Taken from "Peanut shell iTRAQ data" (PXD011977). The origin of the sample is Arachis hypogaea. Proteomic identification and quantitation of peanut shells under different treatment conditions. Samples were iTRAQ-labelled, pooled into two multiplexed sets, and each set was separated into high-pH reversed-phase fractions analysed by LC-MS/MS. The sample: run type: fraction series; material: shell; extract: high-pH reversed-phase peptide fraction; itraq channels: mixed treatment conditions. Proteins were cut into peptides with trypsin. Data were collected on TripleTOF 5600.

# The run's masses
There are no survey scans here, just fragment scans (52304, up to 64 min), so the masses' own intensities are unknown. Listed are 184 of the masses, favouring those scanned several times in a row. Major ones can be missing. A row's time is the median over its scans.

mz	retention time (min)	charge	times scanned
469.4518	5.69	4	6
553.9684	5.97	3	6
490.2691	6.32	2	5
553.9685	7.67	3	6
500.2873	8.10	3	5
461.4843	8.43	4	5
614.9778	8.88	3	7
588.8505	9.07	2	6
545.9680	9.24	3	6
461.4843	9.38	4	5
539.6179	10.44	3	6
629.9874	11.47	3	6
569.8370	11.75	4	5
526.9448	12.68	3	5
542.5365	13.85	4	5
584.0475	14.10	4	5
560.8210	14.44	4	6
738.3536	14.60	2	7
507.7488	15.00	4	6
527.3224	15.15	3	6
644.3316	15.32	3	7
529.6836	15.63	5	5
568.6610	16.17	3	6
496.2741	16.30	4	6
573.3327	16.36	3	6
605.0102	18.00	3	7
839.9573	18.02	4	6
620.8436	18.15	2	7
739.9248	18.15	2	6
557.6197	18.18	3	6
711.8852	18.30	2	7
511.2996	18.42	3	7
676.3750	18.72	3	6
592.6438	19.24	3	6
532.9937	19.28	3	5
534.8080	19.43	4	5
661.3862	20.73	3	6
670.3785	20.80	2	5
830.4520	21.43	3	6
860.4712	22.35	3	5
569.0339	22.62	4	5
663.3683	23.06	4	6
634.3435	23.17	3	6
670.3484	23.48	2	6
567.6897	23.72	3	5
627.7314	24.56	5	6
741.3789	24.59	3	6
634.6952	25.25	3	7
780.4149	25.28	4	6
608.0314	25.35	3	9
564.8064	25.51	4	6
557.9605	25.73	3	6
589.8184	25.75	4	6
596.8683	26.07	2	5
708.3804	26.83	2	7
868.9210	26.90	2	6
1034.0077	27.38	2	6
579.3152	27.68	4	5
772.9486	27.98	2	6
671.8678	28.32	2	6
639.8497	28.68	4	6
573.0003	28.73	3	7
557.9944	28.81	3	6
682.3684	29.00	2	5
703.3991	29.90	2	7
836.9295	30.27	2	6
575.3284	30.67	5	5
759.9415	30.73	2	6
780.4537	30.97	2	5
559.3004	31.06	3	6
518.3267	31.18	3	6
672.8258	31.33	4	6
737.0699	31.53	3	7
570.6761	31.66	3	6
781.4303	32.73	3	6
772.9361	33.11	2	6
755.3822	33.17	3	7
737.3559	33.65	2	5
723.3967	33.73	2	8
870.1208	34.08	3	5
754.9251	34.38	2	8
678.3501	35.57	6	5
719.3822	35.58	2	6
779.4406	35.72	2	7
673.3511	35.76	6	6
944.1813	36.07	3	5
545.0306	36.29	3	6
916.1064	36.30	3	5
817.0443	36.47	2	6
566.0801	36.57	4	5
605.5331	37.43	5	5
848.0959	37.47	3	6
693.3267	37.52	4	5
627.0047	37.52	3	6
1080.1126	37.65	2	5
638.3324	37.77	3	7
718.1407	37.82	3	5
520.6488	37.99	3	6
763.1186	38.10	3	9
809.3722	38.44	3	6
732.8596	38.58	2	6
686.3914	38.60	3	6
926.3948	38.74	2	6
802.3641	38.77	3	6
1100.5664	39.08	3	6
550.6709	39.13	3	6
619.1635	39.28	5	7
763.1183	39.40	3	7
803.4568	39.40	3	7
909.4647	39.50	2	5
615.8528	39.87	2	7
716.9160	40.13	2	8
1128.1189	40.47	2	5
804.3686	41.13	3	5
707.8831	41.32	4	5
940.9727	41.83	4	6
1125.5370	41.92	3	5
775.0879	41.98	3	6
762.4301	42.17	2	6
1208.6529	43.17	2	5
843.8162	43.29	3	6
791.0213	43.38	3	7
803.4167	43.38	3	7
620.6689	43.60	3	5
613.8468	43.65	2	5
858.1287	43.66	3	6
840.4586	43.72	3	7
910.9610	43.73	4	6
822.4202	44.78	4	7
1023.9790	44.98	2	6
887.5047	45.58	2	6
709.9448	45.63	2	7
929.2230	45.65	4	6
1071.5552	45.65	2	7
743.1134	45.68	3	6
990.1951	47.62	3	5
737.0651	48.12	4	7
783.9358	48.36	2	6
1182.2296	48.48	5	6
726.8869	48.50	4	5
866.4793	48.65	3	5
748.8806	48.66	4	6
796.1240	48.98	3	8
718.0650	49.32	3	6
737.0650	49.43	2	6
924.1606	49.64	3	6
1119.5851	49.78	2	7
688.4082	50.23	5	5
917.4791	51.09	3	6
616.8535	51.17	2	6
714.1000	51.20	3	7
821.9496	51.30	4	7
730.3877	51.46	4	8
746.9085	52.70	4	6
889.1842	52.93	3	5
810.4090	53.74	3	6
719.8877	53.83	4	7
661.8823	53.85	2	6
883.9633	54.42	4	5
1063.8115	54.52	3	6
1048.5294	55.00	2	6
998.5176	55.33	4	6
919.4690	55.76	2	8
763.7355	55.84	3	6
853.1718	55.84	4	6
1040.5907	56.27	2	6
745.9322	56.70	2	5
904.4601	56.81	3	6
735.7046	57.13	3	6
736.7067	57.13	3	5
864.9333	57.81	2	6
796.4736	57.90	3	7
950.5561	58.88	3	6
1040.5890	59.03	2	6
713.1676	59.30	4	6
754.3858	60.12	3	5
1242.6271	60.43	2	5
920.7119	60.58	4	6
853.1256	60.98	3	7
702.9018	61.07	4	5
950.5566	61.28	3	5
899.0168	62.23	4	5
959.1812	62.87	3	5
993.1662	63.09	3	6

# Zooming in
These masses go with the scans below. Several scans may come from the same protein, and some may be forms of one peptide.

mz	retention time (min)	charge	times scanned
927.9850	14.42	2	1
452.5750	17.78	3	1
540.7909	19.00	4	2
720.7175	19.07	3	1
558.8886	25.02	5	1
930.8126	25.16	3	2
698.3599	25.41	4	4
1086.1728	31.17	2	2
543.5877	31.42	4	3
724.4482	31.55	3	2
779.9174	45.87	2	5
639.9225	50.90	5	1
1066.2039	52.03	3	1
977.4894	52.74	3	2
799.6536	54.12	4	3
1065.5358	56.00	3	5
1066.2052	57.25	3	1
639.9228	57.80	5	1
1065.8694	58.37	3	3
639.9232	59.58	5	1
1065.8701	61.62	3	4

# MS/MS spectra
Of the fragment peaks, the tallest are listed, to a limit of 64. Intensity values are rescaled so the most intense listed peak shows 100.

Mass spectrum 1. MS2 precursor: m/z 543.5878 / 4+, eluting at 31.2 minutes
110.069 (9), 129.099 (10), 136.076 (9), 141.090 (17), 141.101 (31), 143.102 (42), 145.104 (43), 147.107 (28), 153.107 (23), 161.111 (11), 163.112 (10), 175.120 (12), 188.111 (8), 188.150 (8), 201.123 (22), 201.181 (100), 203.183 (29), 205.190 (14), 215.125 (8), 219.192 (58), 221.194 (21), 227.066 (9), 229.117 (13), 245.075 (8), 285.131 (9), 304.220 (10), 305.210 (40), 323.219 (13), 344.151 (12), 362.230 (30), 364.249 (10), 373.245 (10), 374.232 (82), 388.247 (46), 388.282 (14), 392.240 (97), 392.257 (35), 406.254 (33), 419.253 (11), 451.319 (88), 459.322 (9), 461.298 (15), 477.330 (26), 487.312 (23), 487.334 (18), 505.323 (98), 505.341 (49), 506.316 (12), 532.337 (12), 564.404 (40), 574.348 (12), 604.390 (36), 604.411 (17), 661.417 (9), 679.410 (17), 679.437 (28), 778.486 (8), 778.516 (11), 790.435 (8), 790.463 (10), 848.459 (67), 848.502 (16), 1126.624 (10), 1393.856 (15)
Assigned peaks: {"y1 +K(itraq8)": 451.319, "y2 +L": 564.404, "y3 +D": 679.437, "y4 +V": 778.486, "b1 +(itraq8)-S": 392.240, "b2 +I": 505.323, "b3 +V": 604.390, "b5 +ED": 848.459, "b7 +LK(itraq8)": 1393.856, "y3-H2O": 661.417, "b2-H2O": 487.312, "a1": 364.249, "a2": 477.330, "cleaved tag": 305.210}
Proposed peptides: {"(itraq8)-SIVEDLK(itraq8)VDLK(itraq8)": "99%"}
Source protein: Uncharacterized protein (Ahy_B05g075272, A0A444Z0X7)

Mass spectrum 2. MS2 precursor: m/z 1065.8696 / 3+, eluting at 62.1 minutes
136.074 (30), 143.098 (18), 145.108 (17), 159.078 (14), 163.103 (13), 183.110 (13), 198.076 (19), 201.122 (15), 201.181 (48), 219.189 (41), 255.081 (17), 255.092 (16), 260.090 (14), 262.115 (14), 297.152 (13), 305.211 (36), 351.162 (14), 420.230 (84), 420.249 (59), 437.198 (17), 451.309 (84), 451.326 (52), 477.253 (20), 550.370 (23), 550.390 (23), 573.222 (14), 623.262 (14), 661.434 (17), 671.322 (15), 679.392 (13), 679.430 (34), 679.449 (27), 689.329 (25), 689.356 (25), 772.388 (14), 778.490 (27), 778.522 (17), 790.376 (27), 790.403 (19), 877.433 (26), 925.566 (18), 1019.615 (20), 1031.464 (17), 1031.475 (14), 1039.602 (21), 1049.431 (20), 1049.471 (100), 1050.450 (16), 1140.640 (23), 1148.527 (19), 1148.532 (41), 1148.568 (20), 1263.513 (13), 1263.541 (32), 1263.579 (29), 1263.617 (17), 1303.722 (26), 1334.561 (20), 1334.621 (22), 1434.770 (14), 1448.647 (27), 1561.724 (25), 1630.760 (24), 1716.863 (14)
Assigned peaks: {"y1 +K(itraq8)": 451.326, "y2 +V": 550.390, "y3 +E": 679.430, "y4 +V": 778.490, "y5 +F": 925.566, "y6 +N": 1039.602, "y7 +T": 1140.640, "y8 +Y": 1303.722, "y9 +M": 1434.770, "b2 +(itraq8)-N(deam)G": 477.253, "b4 +PD": 689.329, "b5 +T": 790.376, "b6 +S": 877.433, "b8 +GD": 1049.471, "b9 +V": 1148.532, "b10 +D": 1263.579, "b11 +A": 1334.621, "b12 +N": 1448.647, "b13 +L": 1561.724, "b4-H2O": 671.322, "b5-H2O": 772.388, "b8-H2O": 1031.464, "b14-H2O": 1630.760, "LS internal": 201.122, "SGD internal": 260.090, "Imm-Y": 136.074, "cleaved tag": 305.211}
Proposed peptides: {"(itraq8)-N(deam)GPDTSGDVDANLSLMYTNFVEVK(itraq8)": "95%"}
Source protein: Tyrosinase copper-binding domain-containing protein (Ahy_A03g011634, A0A445DRA1)

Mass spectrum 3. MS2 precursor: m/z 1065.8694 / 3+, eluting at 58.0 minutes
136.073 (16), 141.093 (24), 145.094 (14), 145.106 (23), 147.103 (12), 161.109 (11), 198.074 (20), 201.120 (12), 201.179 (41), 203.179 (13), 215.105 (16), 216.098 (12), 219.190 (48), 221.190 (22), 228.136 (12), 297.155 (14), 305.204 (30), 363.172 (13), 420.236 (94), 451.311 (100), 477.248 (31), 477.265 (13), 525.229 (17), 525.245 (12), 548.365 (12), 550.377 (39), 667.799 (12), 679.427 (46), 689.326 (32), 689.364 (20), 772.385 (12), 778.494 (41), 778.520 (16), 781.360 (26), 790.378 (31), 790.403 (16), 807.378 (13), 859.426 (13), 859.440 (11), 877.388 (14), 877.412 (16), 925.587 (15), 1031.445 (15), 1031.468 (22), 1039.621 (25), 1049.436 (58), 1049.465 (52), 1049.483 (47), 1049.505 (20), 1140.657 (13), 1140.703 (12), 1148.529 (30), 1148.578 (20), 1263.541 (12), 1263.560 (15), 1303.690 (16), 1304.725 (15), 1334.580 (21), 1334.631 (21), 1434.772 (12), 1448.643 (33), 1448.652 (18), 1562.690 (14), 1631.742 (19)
The same precursor as scan 2, but 4 min earlier. Recurring here: scan 2's b10, b12, y2, y3, y4, y6, y7 and y9.
Assigned peaks: {"y1 +K(itraq8)": 451.311, "y2 +V": 550.377, "y3 +E": 679.427, "y4 +V": 778.494, "y6 +NF": 1039.621, "y7 +T": 1140.657, "y9 +MY": 1434.772, "b1 +(itraq8)-N(deam)": 420.236, "b2 +G": 477.265, "b5 +PDT": 790.378, "b6 +S": 877.412, "b8 +GD": 1049.465, "b9 +V": 1148.529, "b10 +D": 1263.560, "b11 +A": 1334.580, "b12 +N": 1448.643, "b5-H2O": 772.385, "b6-H2O": 859.426, "b8-H2O": 1031.468, "b14-NH3": 1631.742, "LS internal": 201.120, "TN internal": 216.098, "Imm-Y": 136.073}
Proposed peptides: {"(itraq8)-N(deam)GPDTSGDVDANLSLMYTNFVEVK(itraq8)": "99%"}
Source protein: Tyrosinase copper-binding domain-containing protein (Ahy_A03g011634, A0A445DRA1)

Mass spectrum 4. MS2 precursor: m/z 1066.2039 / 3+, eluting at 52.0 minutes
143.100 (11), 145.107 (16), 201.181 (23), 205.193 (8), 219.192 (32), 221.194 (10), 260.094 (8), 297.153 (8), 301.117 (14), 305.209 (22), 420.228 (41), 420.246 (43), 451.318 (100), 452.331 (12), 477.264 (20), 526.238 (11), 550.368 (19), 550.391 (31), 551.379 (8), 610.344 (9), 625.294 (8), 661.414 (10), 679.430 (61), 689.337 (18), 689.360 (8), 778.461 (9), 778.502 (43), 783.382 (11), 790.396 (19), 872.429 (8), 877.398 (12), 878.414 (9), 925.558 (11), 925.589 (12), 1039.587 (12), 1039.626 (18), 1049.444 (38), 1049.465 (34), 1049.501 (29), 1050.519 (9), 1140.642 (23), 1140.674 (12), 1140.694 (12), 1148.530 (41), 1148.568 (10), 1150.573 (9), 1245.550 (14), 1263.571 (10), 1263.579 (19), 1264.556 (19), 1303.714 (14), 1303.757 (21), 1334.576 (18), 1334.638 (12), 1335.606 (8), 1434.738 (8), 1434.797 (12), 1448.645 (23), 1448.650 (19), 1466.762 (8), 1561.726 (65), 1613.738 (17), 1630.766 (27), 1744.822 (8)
Assigned peaks: {"y1 +K(itraq8)": 451.318, "y2 +V": 550.391, "y3 +E": 679.430, "y4 +V": 778.502, "y5 +F": 925.558, "y6 +N": 1039.626, "y7 +T": 1140.642, "y8 +Y": 1303.714, "y9 +M": 1434.738, "b1 +(itraq8)-N(deam)": 420.246, "b2 +G": 477.264, "b4 +PD": 689.337, "b5 +T": 790.396, "b8 +SGD": 1049.465, "b9 +V": 1148.530, "b10 +D": 1263.571, "b11 +A": 1334.576, "b12 +N": 1448.645, "b13 +L": 1561.726, "y3-H2O": 661.414, "b10-H2O": 1245.550, "b14-H2O": 1630.766, "b15-NH3": 1744.822, "DAN internal": 301.117}
Proposed peptides: {"(itraq8)-N(deam)GPDTSGDVDANLSLMYTNFVEVK(itraq8) via the M+1 peak": "90%"}
Source protein: Tyrosinase copper-binding domain-containing protein (Ahy_A03g011634, A0A445DRA1)

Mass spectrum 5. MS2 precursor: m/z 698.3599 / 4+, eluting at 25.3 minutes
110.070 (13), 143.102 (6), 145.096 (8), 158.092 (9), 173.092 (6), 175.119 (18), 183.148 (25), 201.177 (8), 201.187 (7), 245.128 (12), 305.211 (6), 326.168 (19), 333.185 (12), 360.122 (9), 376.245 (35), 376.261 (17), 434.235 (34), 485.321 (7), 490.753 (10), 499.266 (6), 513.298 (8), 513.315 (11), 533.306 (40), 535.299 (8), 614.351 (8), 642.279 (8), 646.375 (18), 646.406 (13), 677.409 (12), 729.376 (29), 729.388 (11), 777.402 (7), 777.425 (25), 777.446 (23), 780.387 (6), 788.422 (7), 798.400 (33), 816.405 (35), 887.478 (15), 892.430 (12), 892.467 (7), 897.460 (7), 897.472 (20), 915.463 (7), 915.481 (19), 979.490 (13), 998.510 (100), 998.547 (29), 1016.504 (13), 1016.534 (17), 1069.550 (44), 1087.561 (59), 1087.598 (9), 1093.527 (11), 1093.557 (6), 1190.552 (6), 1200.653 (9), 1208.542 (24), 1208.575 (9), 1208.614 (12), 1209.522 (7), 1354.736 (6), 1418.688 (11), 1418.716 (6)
Assigned peaks: {"y1 +R": 175.119, "y3 +AS": 333.185, "y4 +T": 434.235, "y5 +V": 533.306, "y7 +MI": 777.425, "y8 +D": 892.467, "y9 +S": 979.490, "y10 +N": 1093.527, "y11 +D": 1208.542, "y13 +PI": 1418.688, "b1 +(itraq8)-A": 376.245, "b2 +H": 513.315, "b3 +T": 614.351, "b4 +D": 729.388, "b5 +S": 816.405, "b6 +V": 915.481, "b7 +T": 1016.534, "b8 +A": 1087.561, "b9 +I": 1200.653, "y1-NH3": 158.092, "y2-NH3": 245.128, "y11-H2O": 1190.552, "b5-H2O": 798.400, "b6-H2O": 897.472, "b7-H2O": 998.510, "b8-H2O": 1069.550, "b11-H2O": 1354.736, "a2": 485.321, "a5": 788.422, "TA-CO internal": 145.096, "TA internal": 173.092, "PID internal": 326.168, "Imm-H": 110.070, "cleaved tag": 305.211}
Proposed peptides: {"(itraq8)-AHTDSVTAIATPIDNSDMIVTASR": "99%"}
Source protein: Uncharacterized protein (Ahy_B05g075272, A0A444Z0X7)

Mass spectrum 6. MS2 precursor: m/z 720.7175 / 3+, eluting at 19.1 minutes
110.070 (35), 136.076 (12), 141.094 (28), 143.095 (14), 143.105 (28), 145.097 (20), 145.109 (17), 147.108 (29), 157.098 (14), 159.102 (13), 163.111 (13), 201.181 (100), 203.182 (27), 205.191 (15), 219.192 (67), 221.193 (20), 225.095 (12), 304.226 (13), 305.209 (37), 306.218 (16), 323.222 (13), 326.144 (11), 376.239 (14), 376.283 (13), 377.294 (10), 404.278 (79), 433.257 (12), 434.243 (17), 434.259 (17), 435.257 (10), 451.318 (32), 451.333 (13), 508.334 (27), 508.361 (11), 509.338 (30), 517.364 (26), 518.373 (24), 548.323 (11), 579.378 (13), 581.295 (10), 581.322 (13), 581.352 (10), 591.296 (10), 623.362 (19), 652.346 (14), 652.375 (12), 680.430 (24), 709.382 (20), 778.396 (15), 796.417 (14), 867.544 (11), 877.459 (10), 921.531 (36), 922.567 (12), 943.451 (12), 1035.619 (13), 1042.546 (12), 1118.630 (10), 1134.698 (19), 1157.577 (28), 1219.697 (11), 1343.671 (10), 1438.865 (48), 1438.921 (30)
Assigned peaks: {"y1 +K(itraq8)": 451.318, "y2 +Q": 579.378, "y3 +T": 680.430, "y7": 1118.630, "b1 +(itraq8)-E": 434.259, "b2 +F": 581.322, "b4 +AG": 709.382, "b5 +S": 796.417, "b7 +FV": 1042.546, "b8 +N(deam)": 1157.577, "b10 +VS": 1343.671, "b5-H2O": 778.396, "Imm-H": 110.070}
Proposed peptides: {"(itraq8)-EFAGSFVN(deam)VSHTQK(itraq8)": "98%"}
Source protein: Tyrosinase copper-binding domain-containing protein (Ahy_A03g011634, A0A445DRA1)

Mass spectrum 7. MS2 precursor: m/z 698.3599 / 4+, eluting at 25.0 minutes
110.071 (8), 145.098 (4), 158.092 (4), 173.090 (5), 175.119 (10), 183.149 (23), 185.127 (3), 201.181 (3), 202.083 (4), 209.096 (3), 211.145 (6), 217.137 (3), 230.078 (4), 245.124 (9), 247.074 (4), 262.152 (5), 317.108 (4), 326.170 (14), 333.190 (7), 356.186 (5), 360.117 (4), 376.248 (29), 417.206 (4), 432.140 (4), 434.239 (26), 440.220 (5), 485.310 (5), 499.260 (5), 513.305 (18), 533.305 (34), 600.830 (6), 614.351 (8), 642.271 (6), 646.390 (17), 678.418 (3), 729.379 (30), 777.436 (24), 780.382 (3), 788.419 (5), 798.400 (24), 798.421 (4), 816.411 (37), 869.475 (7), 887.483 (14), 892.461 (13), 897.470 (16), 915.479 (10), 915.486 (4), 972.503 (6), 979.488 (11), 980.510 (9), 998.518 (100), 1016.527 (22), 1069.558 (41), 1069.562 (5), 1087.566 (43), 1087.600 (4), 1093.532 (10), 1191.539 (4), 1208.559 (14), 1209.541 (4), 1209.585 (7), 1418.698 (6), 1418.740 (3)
The same precursor as scan 5 and at about the same time. The peaks in common include scan 5's y4, y5, y7, y8, y9, y10, y11 and y13.
Assigned peaks: {"y1 +R": 175.119, "y2 +S": 262.152, "y3 +A": 333.190, "y4 +T": 434.239, "y5 +V": 533.305, "y6 +I": 646.390, "y7 +M": 777.436, "y8 +D": 892.461, "y9 +S": 979.488, "y10 +N": 1093.532, "y11 +D": 1208.559, "y13 +PI": 1418.698, "b1 +(itraq8)-A": 376.248, "b2 +H": 513.305, "b3 +T": 614.351, "b4 +D": 729.379, "b5 +S": 816.411, "b6 +V": 915.486, "b7 +T": 1016.527, "b8 +A": 1087.566, "b9(2+) +I": 600.830, "y1-NH3": 158.092, "y2-NH3": 245.124, "y4-NH3": 417.206, "y11-NH3": 1191.539, "b4-H2O(2+)": 356.186, "b5-H2O": 798.400, "b6-H2O": 897.470, "b7-H2O": 998.518, "b8-H2O": 1069.558, "a2": 485.310, "a5": 788.419, "TA-CO internal": 145.098, "TA internal": 173.090, "PI-CO internal": 183.149, "AI internal": 185.127, "NS internal": 202.083, "PI internal": 211.145, "DN internal": 230.078, "DM internal": 247.074, "DNS internal": 317.108, "PID internal": 326.170, "DNSD internal": 432.140, "PIDNSD internal": 642.271, "Imm-H": 110.071}
Proposed peptides: {"(itraq8)-AHTDSVTAIATPIDNSDMIVTASR": "99%"}
Source protein: Uncharacterized protein (Ahy_B05g075272, A0A444Z0X7)

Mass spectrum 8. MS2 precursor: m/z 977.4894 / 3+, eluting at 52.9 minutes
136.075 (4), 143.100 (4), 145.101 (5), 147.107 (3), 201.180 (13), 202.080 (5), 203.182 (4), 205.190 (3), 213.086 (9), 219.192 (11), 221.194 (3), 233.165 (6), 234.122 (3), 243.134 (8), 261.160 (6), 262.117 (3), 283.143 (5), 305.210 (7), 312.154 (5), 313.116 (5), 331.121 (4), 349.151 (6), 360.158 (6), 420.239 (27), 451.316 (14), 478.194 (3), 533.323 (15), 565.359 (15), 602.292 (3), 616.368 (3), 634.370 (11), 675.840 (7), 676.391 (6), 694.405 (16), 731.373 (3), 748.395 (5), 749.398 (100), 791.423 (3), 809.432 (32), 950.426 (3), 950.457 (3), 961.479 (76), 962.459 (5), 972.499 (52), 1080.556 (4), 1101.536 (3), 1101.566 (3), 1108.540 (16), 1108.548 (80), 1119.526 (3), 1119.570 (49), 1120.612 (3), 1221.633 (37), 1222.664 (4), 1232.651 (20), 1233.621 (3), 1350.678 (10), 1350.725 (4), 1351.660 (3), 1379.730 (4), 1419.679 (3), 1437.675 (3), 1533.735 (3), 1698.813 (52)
Assigned peaks: {"y1 +K(itraq8)": 451.316, "y2 +N": 565.359, "y3 +E": 694.405, "y4 +D": 809.432, "y5 +Y": 972.499, "y6 +F": 1119.570, "y7 +L": 1232.651, "y8 +F": 1379.730, "b1 +(itraq8)-D": 420.239, "b2 +I": 533.323, "b3 +T": 634.370, "b4 +D": 749.398, "b6 +PD": 961.479, "b7 +F": 1108.548, "b8 +L": 1221.633, "b9 +E": 1350.678, "b12 +SNF": 1698.813, "y3-H2O": 676.391, "y4-H2O": 791.423, "y6-H2O": 1101.566, "b3-H2O": 616.368, "b10-H2O": 1419.679, "b11-H2O": 1533.735, "a7": 1080.556, "SN internal": 202.080, "DP internal": 213.086, "FL-CO internal": 233.165, "NF-CO internal": 234.122, "LE internal": 243.134, "FL internal": 261.160, "NF internal": 262.117, "SNF internal": 349.151, "PDF internal": 360.158, "ESNF internal": 478.194, "Imm-Y": 136.075}
Proposed peptides: {"(itraq8)-DITDPDFLESNFLFYDENK(itraq8)": "99%"}
Source protein: Tyrosinase copper-binding domain-containing protein (Ahy_A03g011634, A0A445DRA1)

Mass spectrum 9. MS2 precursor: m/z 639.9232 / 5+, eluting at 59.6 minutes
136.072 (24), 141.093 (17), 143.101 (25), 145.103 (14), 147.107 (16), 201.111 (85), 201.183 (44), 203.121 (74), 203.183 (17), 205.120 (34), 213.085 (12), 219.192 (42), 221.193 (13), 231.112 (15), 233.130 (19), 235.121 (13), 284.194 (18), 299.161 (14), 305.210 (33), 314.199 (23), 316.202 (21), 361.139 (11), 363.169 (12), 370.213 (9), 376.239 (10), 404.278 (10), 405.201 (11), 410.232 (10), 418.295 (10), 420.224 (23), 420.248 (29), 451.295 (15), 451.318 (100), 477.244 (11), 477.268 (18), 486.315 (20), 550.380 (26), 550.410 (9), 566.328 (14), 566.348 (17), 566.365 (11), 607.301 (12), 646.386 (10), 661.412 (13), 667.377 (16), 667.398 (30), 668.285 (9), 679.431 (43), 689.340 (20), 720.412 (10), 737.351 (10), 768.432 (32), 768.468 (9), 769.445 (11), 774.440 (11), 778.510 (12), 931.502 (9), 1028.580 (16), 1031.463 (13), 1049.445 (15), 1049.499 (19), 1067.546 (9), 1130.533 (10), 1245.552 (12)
The same neutral mass as scan 3, at another charge, but 2 min later. Recurring here: scan 3's b1, b2, y1, y2, y3 and y4.
Assigned peaks: {"y1 +K(itraq8)": 451.318, "y2 +V": 550.380, "y3 +E": 679.431, "y4 +V": 778.510, "y10(2+)": 774.440, "y13(2+) +NLS": 931.502, "b1 +(itraq8)-N(deam)": 420.248, "b2 +G": 477.268, "b4 +PD": 689.340, "y3-H2O": 661.412, "b8-H2O": 1031.463, "b9-H2O": 1130.533, "b10-H2O": 1245.552, "DTSG internal": 361.139, "TNF internal": 363.169}
Proposed peptides: {"(itraq8)-N(deam)GPDTSGDVDANLSLMYTNFVEVK(itraq8)": "90%"}
Source protein: Tyrosinase copper-binding domain-containing protein (Ahy_A03g011634, A0A445DRA1)

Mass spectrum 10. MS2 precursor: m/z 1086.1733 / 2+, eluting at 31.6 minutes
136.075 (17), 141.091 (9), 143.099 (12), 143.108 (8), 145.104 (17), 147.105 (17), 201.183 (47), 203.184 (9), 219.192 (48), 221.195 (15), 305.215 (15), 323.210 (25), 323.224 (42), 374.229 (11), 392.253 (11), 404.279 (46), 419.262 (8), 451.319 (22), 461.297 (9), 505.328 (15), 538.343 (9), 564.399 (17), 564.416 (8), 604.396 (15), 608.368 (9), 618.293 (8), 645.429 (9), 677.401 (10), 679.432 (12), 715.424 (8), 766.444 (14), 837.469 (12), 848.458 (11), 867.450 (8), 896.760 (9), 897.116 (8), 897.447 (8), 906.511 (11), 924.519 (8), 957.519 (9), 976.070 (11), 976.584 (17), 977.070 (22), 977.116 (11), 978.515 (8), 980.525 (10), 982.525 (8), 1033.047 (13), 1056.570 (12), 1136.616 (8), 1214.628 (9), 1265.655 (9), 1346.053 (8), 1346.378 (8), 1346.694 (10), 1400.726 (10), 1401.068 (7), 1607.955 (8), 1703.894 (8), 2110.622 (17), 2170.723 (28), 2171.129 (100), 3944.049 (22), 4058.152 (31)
Same neutral mass as scan 1, at another charge and at about the same time. Shared peaks include that scan's b2, b3, b5, y1, y2 and y3.
Assigned peaks: {"y1 +K(itraq8)": 451.319, "y2 +L": 564.399, "y3 +D": 679.432, "b1 +(itraq8)-S": 392.253, "b2 +I": 505.328, "b3 +V": 604.396, "b5 +ED": 848.458, "b9": 1607.955, "b4-H2O": 715.424, "cleaved tag": 305.215}
Proposed peptides: {"(itraq8)-SIVEDLK(itraq8)VDLK(itraq8)": "90%"}
Source protein: Uncharacterized protein (Ahy_B05g075272, A0A444Z0X7)

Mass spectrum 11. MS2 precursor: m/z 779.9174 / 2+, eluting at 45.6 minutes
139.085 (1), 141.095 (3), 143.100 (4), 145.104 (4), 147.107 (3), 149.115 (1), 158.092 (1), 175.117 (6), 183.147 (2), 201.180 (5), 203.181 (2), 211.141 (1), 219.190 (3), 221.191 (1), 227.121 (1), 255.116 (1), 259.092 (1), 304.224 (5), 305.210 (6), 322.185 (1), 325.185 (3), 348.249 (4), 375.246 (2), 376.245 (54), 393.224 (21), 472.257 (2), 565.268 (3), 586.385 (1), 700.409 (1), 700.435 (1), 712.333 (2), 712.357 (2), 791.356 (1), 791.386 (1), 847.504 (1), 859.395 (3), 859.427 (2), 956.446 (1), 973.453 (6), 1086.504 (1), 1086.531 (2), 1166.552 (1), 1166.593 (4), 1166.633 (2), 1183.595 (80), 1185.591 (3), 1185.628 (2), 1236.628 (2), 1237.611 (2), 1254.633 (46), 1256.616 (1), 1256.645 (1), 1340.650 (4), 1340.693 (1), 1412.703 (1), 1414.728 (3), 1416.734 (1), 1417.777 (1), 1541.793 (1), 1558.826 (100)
Assigned peaks: {"y1 +R": 175.117, "y2 +F": 322.185, "y3 +A": 393.224, "y5 +GN(deam)": 565.268, "y6 +F": 712.333, "y7 +F": 859.395, "y8 +N": 973.453, "y9 +L": 1086.531, "y10 +P": 1183.595, "b1 +(itraq8)-A": 376.245, "b3 +PL": 586.385, "b4 +N": 700.435, "b5 +F": 847.504, "b8 +FGN(deam)": 1166.633, "y1-NH3": 158.092, "y10-NH3": 1166.552, "a1": 348.249, "precursor": 1558.826, "PL-CO internal": 183.147, "PL internal": 211.141, "PLN internal": 325.185, "PLNF internal": 472.257, "cleaved tag": 305.210}
Proposed peptides: {"(itraq8)-APLNFFGN(deam)AFR": "99%"}
Source protein: Tyrosinase copper-binding domain-containing protein (Ahy_A03g011634, A0A445DRA1)

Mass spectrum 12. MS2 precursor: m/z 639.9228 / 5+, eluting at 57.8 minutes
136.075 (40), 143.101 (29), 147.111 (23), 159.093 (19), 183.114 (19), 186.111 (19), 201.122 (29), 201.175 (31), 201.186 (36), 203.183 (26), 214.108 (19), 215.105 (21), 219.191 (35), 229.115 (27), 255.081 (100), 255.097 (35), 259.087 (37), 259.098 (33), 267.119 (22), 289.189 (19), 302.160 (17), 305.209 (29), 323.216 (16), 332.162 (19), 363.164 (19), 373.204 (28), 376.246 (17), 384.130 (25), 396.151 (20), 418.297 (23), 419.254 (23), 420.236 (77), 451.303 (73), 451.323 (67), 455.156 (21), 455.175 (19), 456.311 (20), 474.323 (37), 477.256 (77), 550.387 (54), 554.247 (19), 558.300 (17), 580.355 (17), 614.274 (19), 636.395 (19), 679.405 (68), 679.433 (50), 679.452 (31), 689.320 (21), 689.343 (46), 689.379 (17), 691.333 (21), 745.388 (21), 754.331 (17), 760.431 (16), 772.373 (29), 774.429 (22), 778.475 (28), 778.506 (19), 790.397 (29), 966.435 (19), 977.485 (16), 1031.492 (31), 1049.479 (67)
The same precursor as scan 9, but 2 min earlier. Shared peaks include scan 9's b1, b2, b4, y1, y2, y3, y4 and y10(2+).
Assigned peaks: {"y1 +K(itraq8)": 451.323, "y2 +V": 550.387, "y3 +E": 679.433, "y4 +V": 778.506, "y10(2+)": 774.429, "b1 +(itraq8)-N(deam)": 420.236, "b2 +G": 477.256, "b4 +PD": 689.343, "b5 +T": 790.397, "b8 +SGD": 1049.479, "b5-H2O": 772.373, "Imm-Y": 136.075}
Proposed peptides: {"(itraq8)-N(deam)GPDTSGDVDANLSLMYTNFVEVK(itraq8)": "90%"}
Source protein: Tyrosinase copper-binding domain-containing protein (Ahy_A03g011634, A0A445DRA1)

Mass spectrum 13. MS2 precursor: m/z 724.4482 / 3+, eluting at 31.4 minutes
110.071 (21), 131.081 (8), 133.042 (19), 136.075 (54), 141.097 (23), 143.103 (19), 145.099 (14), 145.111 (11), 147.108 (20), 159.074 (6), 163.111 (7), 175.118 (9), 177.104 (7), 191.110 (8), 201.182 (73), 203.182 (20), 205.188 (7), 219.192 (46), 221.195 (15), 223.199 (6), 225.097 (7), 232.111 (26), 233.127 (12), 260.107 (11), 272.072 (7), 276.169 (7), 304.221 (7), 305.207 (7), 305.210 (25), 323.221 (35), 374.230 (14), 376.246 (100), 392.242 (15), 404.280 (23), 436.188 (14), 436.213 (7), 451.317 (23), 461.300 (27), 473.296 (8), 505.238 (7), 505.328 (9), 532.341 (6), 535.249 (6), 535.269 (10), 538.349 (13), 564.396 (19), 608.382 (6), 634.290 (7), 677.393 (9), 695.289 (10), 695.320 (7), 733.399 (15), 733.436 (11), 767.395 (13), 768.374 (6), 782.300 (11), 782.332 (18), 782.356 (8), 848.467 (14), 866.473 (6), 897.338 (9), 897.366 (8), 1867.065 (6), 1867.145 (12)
The same neutral mass as scan 1, at another charge and at about the same time. The peaks in common include scan 1's b1, b2, b5, y1 and y2.
Assigned peaks: {"y1 +K(itraq8)": 451.317, "y2 +L": 564.396, "b1 +(itraq8)-S": 392.242, "b2 +I": 505.328, "b4 +VE": 733.436, "b5 +D": 848.467, "cleaved tag": 305.210}
Proposed peptides: {"(itraq8)-SIVEDLK(itraq8)VDLK(itraq8)": "90%"}
Source protein: Uncharacterized protein (Ahy_B05g075272, A0A444Z0X7)

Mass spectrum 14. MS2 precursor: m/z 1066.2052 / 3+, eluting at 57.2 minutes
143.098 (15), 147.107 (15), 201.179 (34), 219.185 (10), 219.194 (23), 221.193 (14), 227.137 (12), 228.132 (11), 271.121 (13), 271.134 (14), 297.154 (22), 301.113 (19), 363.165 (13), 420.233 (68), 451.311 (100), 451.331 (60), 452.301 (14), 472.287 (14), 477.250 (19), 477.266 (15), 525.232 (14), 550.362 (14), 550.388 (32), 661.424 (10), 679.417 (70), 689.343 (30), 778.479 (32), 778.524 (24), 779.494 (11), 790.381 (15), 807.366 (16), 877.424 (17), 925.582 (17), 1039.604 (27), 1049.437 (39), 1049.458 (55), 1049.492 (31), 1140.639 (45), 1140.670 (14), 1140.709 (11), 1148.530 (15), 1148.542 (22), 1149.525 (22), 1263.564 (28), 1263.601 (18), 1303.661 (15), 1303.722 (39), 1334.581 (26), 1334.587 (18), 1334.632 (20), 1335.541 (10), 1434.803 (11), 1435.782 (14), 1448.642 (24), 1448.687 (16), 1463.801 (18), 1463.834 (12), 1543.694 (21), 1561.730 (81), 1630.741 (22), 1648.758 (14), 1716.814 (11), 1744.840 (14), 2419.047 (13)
Assigned peaks: {"y1 +K(itraq8)": 451.311, "y2 +V": 550.388, "y3 +E": 679.417, "y5 +FV": 925.582, "y6 +N": 1039.604, "y7 +T": 1140.670, "y8 +Y": 1303.722, "b1 +(itraq8)-N(deam)": 420.233, "b2 +G": 477.266, "b4 +PD": 689.343, "b5 +T": 790.381, "b6 +S": 877.424, "b8 +GD": 1049.458, "b9 +V": 1148.542, "b10 +D": 1263.564, "b11 +A": 1334.587, "b12 +N": 1448.642, "b13 +L": 1561.730, "b14 +S": 1648.758, "y3-H2O": 661.424, "b13-H2O": 1543.694, "b14-H2O": 1630.741, "b15-NH3": 1744.840, "NL internal": 228.132, "DAN internal": 301.113, "TNF internal": 363.165}
Proposed peptides: {"(itraq8)-N(deam)GPDTSGDVDANLSLMYTNFVEVK(itraq8) via the M+1 peak": "90%"}
Source protein: Tyrosinase copper-binding domain-containing protein (Ahy_A03g011634, A0A445DRA1)

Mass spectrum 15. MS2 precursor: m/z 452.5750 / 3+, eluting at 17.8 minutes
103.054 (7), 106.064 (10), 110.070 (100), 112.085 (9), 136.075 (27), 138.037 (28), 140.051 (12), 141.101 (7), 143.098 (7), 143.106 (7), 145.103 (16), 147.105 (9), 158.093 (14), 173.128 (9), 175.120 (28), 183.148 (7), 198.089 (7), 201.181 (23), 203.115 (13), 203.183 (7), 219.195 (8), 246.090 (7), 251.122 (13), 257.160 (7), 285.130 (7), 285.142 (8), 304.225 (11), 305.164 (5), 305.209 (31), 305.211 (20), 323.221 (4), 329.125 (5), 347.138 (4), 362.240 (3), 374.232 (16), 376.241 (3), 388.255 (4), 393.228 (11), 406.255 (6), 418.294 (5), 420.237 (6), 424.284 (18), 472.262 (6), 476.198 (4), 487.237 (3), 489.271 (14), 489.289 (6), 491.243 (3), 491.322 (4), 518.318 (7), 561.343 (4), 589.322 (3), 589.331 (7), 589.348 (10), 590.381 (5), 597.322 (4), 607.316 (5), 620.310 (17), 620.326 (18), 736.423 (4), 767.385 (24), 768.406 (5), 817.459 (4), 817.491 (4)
Assigned peaks: {"y1 +R": 175.120, "y4 +NTV": 489.271, "y5 +M": 620.326, "y6 +F": 767.385, "b2 +(itraq8)-FH": 589.348, "b3 +F": 736.423, "b5(2+) +MN": 491.243, "y1-NH3": 158.093, "y2-NH3": 257.160, "a1": 424.284, "a2": 561.343, "MNT internal": 347.138, "Imm-H": 110.070}
Proposed peptides: {"(itraq8)-FHFMNTVR": "98%"}
Source protein: Uncharacterized protein (Ahy_B06g086102, A0A444YWP8)

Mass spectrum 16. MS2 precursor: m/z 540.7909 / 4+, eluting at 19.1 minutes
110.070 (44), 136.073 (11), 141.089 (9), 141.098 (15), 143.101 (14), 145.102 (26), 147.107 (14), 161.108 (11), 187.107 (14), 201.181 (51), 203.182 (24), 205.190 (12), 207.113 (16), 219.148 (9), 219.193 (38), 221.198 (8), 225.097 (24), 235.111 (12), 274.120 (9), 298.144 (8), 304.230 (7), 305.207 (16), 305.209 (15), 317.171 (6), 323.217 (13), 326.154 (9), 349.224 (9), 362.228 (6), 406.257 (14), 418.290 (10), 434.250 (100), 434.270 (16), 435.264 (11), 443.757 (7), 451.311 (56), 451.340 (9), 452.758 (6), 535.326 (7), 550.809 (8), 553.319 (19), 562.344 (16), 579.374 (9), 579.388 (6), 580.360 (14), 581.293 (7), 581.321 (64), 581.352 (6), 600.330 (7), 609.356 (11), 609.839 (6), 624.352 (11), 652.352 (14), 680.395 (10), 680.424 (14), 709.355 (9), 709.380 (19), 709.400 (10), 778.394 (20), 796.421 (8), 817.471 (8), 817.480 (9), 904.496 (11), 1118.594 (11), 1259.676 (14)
Same neutral mass as scan 6, in a different charge state and at about the same time. Recurring here: scan 6's b1, b2, b4, b5, y1, y2 and y3.
Assigned peaks: {"y1 +K(itraq8)": 451.311, "y2 +Q": 579.374, "y3 +T": 680.424, "y4 +H": 817.480, "y5 +S": 904.496, "y5(2+)": 452.758, "y7 +N(deam)V": 1118.594, "b1 +(itraq8)-E": 434.250, "b2 +F": 581.321, "b3 +A": 652.352, "b4 +G": 709.380, "b5 +S": 796.421, "y2-NH3": 562.344, "y5-H2O(2+)": 443.757, "y7-H2O(2+)": 550.809, "y8-H2O(2+)": 600.330, "b5-H2O": 778.394, "a1": 406.257, "a2": 553.319, "a3": 624.352, "VS internal": 187.107, "SH internal": 225.097, "Imm-H": 110.070, "cleaved tag": 305.209}
Proposed peptides: {"(itraq8)-EFAGSFVN(deam)VSHTQK(itraq8)": "90%", "(itraq8)-EFAGSFVNVSHTQK(itraq8) via the M+1 peak": "5%"}
Source protein: Tyrosinase copper-binding domain-containing protein (Ahy_A03g011634, A0A445DRA1)

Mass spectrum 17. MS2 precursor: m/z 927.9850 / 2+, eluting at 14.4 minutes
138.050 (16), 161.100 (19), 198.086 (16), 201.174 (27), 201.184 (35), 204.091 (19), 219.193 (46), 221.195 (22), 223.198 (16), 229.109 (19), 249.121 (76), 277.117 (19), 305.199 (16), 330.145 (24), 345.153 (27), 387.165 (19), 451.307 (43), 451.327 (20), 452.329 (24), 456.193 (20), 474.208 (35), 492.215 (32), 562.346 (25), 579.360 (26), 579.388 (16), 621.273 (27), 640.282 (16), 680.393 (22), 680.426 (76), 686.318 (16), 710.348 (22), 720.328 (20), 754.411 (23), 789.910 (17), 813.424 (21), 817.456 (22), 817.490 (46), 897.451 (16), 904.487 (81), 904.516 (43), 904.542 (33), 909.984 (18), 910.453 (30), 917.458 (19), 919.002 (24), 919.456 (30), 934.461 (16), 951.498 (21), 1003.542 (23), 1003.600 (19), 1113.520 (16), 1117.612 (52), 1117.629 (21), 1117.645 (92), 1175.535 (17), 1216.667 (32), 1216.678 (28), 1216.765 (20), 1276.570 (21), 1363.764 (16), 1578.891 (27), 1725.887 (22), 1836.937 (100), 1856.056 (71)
Compared with scan 6, the neutral mass is about 305.18 Da lighter. The peaks in common include that scan's y1, y2 and y3.
Assigned peaks: {"y1 +K(itraq8)": 451.327, "y2 +Q": 579.388, "y3 +T": 680.426, "y4 +H": 817.490, "y5 +S": 904.516, "y6 +V": 1003.600, "y7 +N": 1117.629, "y8 +V": 1216.678, "y9 +F": 1363.764, "y11(2+) +GS": 754.411, "b2 +EF": 277.117, "b5 +AGS": 492.215, "b11": 1175.535, "y2-NH3": 562.346, "b3-H2O": 330.145, "b4-H2O": 387.165, "b6-H2O": 621.273, "b7-H2O": 720.328, "a2": 249.121, "precursor-NH3(2+)": 919.456}
Proposed peptides: {"EFAGSFVNVSHTQK(itraq8)": "99%"}
Source protein: Tyrosinase copper-binding domain-containing protein (Ahy_A03g011634, A0A445DRA1)

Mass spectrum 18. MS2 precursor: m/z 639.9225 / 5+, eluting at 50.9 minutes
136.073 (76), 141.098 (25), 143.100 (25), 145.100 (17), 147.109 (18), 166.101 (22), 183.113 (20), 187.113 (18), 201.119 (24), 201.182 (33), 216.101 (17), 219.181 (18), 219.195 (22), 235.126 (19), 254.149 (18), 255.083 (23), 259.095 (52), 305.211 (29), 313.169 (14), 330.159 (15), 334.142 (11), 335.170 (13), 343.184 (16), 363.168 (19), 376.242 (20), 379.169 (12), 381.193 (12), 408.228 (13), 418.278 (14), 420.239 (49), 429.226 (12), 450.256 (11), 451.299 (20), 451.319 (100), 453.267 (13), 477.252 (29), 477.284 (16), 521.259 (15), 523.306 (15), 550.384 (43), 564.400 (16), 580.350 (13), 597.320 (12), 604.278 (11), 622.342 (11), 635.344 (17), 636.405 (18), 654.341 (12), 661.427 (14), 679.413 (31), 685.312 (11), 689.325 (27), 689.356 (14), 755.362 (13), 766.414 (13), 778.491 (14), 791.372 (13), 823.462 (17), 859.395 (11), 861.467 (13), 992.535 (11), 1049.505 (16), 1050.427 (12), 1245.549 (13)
The same precursor as scan 12, but 7 min earlier. Recurring here: that scan's b1, b2, y1, y2 and y4.
Assigned peaks: {"y1 +K(itraq8)": 451.319, "y2 +V": 550.384, "y3 +E": 679.413, "y4 +V": 778.491, "b1 +(itraq8)-N(deam)": 420.239, "b2 +G": 477.252, "b4 +PD": 689.325, "y3-H2O": 661.427, "b6-H2O": 859.395, "b10-H2O": 1245.549, "Imm-Y": 136.073, "cleaved tag": 305.211}
Proposed peptides: {"(itraq8)-N(deam)GPDTSGDVDANLSLMYTNFVEVK(itraq8)": "60%"}
Source protein: Tyrosinase copper-binding domain-containing protein (Ahy_A03g011634, A0A445DRA1), if the peptide is right

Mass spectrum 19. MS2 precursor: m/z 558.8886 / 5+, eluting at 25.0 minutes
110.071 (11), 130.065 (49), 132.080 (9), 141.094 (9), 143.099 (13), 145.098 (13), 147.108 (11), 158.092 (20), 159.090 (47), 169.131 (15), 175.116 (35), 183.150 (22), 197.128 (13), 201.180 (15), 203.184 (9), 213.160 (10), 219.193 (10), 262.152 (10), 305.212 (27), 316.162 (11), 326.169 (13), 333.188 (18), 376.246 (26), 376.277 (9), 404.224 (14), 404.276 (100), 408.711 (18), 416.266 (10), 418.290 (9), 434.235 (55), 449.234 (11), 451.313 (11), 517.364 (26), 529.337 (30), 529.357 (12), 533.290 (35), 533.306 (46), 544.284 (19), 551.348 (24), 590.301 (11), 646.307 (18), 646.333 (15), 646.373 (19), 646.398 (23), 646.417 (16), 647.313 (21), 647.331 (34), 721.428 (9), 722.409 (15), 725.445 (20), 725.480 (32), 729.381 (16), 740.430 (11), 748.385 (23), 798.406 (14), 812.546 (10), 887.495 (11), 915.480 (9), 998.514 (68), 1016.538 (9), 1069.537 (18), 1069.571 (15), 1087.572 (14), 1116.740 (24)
The same neutral mass as scan 5, at another charge and at about the same time. Shared peaks include that scan's b4, b6, b7, b8, y1, y3, y4 and y5.
Assigned peaks: {"y1 +R": 175.116, "y2 +S": 262.152, "y3 +A": 333.188, "y4 +T": 434.235, "y5 +V": 533.306, "y6 +I": 646.398, "b1 +(itraq8)-A": 376.246, "b4 +HTD": 729.381, "b5(2+) +S": 408.711, "b6 +V": 915.480, "b7 +T": 1016.538, "b8 +A": 1087.572, "b8(2+)": 544.284, "y1-NH3": 158.092, "y3-NH3": 316.162, "b5-H2O": 798.406, "b6-H2O(2+)": 449.234, "b7-H2O": 998.514, "b8-H2O": 1069.571, "PID internal": 326.169, "Imm-H": 110.071, "cleaved tag": 305.212}
Proposed peptides: {"(itraq8)-AHTDSVTAIATPIDNSDMIVTASR": "99%"}
Source protein: Uncharacterized protein (Ahy_B05g075272, A0A444Z0X7)

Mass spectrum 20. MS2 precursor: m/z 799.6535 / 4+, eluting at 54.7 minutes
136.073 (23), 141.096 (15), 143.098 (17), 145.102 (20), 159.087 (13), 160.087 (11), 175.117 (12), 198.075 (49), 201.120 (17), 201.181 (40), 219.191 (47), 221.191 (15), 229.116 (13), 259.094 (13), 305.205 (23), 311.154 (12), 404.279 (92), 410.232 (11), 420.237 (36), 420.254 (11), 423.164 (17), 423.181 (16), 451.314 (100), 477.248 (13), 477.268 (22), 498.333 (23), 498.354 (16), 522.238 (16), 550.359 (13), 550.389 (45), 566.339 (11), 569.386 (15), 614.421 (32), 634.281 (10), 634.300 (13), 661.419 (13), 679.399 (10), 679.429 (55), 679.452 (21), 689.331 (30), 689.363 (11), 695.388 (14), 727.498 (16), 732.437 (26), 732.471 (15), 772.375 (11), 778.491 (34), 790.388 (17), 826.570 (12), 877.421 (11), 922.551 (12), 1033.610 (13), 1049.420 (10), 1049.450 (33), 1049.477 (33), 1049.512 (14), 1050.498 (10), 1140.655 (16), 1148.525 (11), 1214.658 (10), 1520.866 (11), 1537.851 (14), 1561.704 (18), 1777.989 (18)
The same neutral mass as scan 3, in a different charge state, but 3 min earlier. Recurring here: that scan's b6, b8, b9, y1, y2, y3, y4 and y7.
Assigned peaks: {"y1 +K(itraq8)": 451.314, "y2 +V": 550.389, "y3 +E": 679.429, "y4 +V": 778.491, "y7 +TNF": 1140.655, "b1 +(itraq8)-N(deam)": 420.237, "b2 +G": 477.268, "b4 +PD": 689.331, "b5 +T": 790.388, "b6 +S": 877.421, "b8 +GD": 1049.477, "b9 +V": 1148.525, "b13": 1561.704, "y3-H2O": 661.419, "b5-H2O": 772.375, "Imm-Y": 136.073}
Proposed peptides: {"(itraq8)-N(deam)GPDTSGDVDANLSLMYTNFVEVK(itraq8)": "99%"}
Source protein: Tyrosinase copper-binding domain-containing protein (Ahy_A03g011634, A0A445DRA1)

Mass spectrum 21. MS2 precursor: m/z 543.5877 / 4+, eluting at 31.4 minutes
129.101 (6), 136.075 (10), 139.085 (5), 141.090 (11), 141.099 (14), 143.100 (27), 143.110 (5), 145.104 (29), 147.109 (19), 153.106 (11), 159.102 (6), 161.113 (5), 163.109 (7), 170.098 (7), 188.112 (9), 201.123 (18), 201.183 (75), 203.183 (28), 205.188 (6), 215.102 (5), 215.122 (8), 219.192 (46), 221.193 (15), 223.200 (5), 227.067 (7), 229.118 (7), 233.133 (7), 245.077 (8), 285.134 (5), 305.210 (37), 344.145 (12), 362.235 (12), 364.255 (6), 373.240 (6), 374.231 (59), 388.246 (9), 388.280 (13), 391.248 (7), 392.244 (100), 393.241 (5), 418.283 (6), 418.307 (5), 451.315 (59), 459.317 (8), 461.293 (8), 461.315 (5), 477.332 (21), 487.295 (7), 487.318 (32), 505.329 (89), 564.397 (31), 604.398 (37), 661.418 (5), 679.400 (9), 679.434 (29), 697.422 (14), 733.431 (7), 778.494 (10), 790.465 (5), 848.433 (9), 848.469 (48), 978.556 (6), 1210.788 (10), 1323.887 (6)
Same precursor as scan 1 and at about the same time. Shared peaks include that scan's b1, b2, b3, b5, y1, y2, y3 and y4.
Assigned peaks: {"y1 +K(itraq8)": 451.315, "y2 +L": 564.397, "y3 +D": 679.434, "y4 +V": 778.494, "y5 +K(itraq8)": 1210.788, "y6 +L": 1323.887, "b1 +(itraq8)-S": 392.244, "b2 +I": 505.329, "b3 +V": 604.398, "b4 +E": 733.431, "b5 +D": 848.469, "b7(2+) +LK(itraq8)": 697.422, "y3-H2O": 661.418, "b2-H2O": 487.318, "a1": 364.255, "a2": 477.332, "VE-CO internal": 201.123, "VD internal": 215.102, "ED-H2O internal": 227.067, "VE internal": 229.118, "ED internal": 245.077, "VED internal": 344.145, "cleaved tag": 305.210}
Proposed peptides: {"(itraq8)-SIVEDLK(itraq8)VDLK(itraq8)": "99%"}
Source protein: Uncharacterized protein (Ahy_B05g075272, A0A444Z0X7)

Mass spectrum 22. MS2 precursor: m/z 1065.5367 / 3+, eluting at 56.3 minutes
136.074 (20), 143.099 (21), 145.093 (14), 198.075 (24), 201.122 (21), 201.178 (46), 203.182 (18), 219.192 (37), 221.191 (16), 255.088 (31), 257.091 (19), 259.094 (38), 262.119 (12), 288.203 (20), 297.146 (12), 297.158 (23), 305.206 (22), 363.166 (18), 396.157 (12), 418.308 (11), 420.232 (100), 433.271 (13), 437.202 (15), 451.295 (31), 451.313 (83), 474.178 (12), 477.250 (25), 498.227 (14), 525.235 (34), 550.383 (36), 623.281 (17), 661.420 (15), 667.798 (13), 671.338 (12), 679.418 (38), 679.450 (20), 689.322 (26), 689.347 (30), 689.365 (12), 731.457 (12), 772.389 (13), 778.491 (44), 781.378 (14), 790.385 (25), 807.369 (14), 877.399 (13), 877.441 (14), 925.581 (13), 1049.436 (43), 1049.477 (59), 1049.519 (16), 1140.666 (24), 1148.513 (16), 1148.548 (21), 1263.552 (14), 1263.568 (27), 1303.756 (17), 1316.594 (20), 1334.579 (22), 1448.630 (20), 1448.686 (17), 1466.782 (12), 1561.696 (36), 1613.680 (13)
Against scan 12, the neutral mass is about 0.99 Da lighter. Shared peaks include that scan's y1, y2, y3 and y4.
Assigned peaks: {"y1 +K(itraq8)": 451.313, "y2 +V": 550.383, "y3 +E": 679.418, "y4 +V": 778.491, "y5 +F": 925.581, "y7 +TN": 1140.666, "y3-H2O": 661.420, "b4-NH3": 671.338, "b5-NH3": 772.389, "b11-NH3": 1316.594, "TNF internal": 363.166, "MYT internal": 396.157, "Imm-Y": 136.074}
Proposed peptides: {"(itraq8)-NGPDTSGDVDANLSLMYTNFVEVK(itraq8)": "90%"}
Source protein: Tyrosinase copper-binding domain-containing protein (Ahy_A03g011634, A0A445DRA1)

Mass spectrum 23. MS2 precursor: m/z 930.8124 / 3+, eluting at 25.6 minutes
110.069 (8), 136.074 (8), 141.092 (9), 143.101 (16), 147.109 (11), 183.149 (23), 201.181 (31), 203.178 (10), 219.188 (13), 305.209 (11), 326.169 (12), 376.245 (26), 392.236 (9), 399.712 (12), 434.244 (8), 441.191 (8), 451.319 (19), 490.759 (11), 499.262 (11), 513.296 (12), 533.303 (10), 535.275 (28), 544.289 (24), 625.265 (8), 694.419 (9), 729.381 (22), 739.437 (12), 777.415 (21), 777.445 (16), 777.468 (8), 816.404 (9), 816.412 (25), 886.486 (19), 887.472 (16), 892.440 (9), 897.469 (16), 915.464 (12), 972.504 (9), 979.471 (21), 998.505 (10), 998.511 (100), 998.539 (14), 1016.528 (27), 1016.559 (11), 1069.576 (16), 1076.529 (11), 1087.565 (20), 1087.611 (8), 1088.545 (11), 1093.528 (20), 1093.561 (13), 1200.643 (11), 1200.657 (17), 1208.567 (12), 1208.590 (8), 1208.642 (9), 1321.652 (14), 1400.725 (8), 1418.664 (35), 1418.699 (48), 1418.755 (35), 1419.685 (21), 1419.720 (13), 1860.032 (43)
The same neutral mass as scan 5, at another charge and at about the same time. Recurring here: scan 5's b9, y4, y5, y7, y9, y10, y11 and y13.
Assigned peaks: {"y4": 434.244, "y5 +V": 533.303, "y7 +MI": 777.415, "y8 +D": 892.440, "y9 +S": 979.471, "y10 +N": 1093.528, "y11 +D": 1208.567, "y12 +I": 1321.652, "y13 +P": 1418.699, "b1 +(itraq8)-A": 376.245, "b4 +HTD": 729.381, "b5 +S": 816.412, "b7 +VT": 1016.528, "b8 +A": 1087.565, "b8(2+)": 544.289, "b9 +I": 1200.657, "b5-H2O(2+)": 399.712, "b6-H2O": 897.469, "b7-H2O": 998.511, "b8-H2O": 1069.576, "b8-H2O(2+)": 535.275, "b17-H2O(2+)": 998.505, "PID internal": 326.169, "Imm-H": 110.069, "cleaved tag": 305.209}
Proposed peptides: {"(itraq8)-AHTDSVTAIATPIDNSDMIVTASR": "99%"}
Source protein: Uncharacterized protein (Ahy_B05g075272, A0A444Z0X7)

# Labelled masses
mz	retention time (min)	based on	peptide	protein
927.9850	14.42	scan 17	EFAGSFVNVSHTQK(itraq8)	Tyrosinase copper-binding domain-containing protein (A0A445DRA1)
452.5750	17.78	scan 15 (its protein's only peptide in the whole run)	(itraq8)-FHFMNTVR	Uncharacterized protein (A0A444YWP8) (rests on one peptide)
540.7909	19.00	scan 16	(itraq8)-EFAGSFVN(deam)VSHTQK(itraq8)	Tyrosinase copper-binding domain-containing protein (A0A445DRA1)
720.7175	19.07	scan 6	(itraq8)-EFAGSFVN(deam)VSHTQK(itraq8)	Tyrosinase copper-binding domain-containing protein (A0A445DRA1)
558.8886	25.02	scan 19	(itraq8)-AHTDSVTAIATPIDNSDMIVTASR	Uncharacterized protein (A0A444Z0X7)
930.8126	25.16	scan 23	(itraq8)-AHTDSVTAIATPIDNSDMIVTASR	Uncharacterized protein (A0A444Z0X7)
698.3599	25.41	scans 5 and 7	(itraq8)-AHTDSVTAIATPIDNSDMIVTASR	Uncharacterized protein (A0A444Z0X7)
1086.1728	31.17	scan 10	(itraq8)-SIVEDLK(itraq8)VDLK(itraq8)	Uncharacterized protein (A0A444Z0X7)
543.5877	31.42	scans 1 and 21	(itraq8)-SIVEDLK(itraq8)VDLK(itraq8)	Uncharacterized protein (A0A444Z0X7)
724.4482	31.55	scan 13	(itraq8)-SIVEDLK(itraq8)VDLK(itraq8)	Uncharacterized protein (A0A444Z0X7)
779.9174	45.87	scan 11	(itraq8)-APLNFFGN(deam)AFR	Tyrosinase copper-binding domain-containing protein (A0A445DRA1)
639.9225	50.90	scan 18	(itraq8)-N(deam)GPDTSGDVDANLSLMYTNFVEVK(itraq8) (uncertain)	Tyrosinase copper-binding domain-containing protein (A0A445DRA1), if the peptide is right
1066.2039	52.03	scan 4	(itraq8)-N(deam)GPDTSGDVDANLSLMYTNFVEVK(itraq8) via the M+1 peak	Tyrosinase copper-binding domain-containing protein (A0A445DRA1)
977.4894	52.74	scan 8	(itraq8)-DITDPDFLESNFLFYDENK(itraq8)	Tyrosinase copper-binding domain-containing protein (A0A445DRA1)
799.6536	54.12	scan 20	(itraq8)-N(deam)GPDTSGDVDANLSLMYTNFVEVK(itraq8)	Tyrosinase copper-binding domain-containing protein (A0A445DRA1)
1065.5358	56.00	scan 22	(itraq8)-NGPDTSGDVDANLSLMYTNFVEVK(itraq8)	Tyrosinase copper-binding domain-containing protein (A0A445DRA1)
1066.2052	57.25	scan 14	(itraq8)-N(deam)GPDTSGDVDANLSLMYTNFVEVK(itraq8) via the M+1 peak	Tyrosinase copper-binding domain-containing protein (A0A445DRA1)
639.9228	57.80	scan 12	(itraq8)-N(deam)GPDTSGDVDANLSLMYTNFVEVK(itraq8)	Tyrosinase copper-binding domain-containing protein (A0A445DRA1)
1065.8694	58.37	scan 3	(itraq8)-N(deam)GPDTSGDVDANLSLMYTNFVEVK(itraq8)	Tyrosinase copper-binding domain-containing protein (A0A445DRA1)
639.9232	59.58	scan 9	(itraq8)-N(deam)GPDTSGDVDANLSLMYTNFVEVK(itraq8)	Tyrosinase copper-binding domain-containing protein (A0A445DRA1)
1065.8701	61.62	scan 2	(itraq8)-N(deam)GPDTSGDVDANLSLMYTNFVEVK(itraq8)	Tyrosinase copper-binding domain-containing protein (A0A445DRA1)

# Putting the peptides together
- Scans 1, 5, 7, 10, 13, 19, 21 and 23: 2 peptides of Uncharacterized protein (Ahy_B05g075272, A0A444Z0X7). These scans cover residues 13-36 and 266-276 of its 775 residues.
- Scans 2, 3, 4, 6, 8, 9, 11, 12, 14, 16, 17, 20 and 22: 4 peptides of Tyrosinase copper-binding domain-containing protein (Ahy_A03g011634, A0A445DRA1). These scans cover residues 264-298, 368-386 and 505-518 of its 571 residues. Scan 18 may belong here too.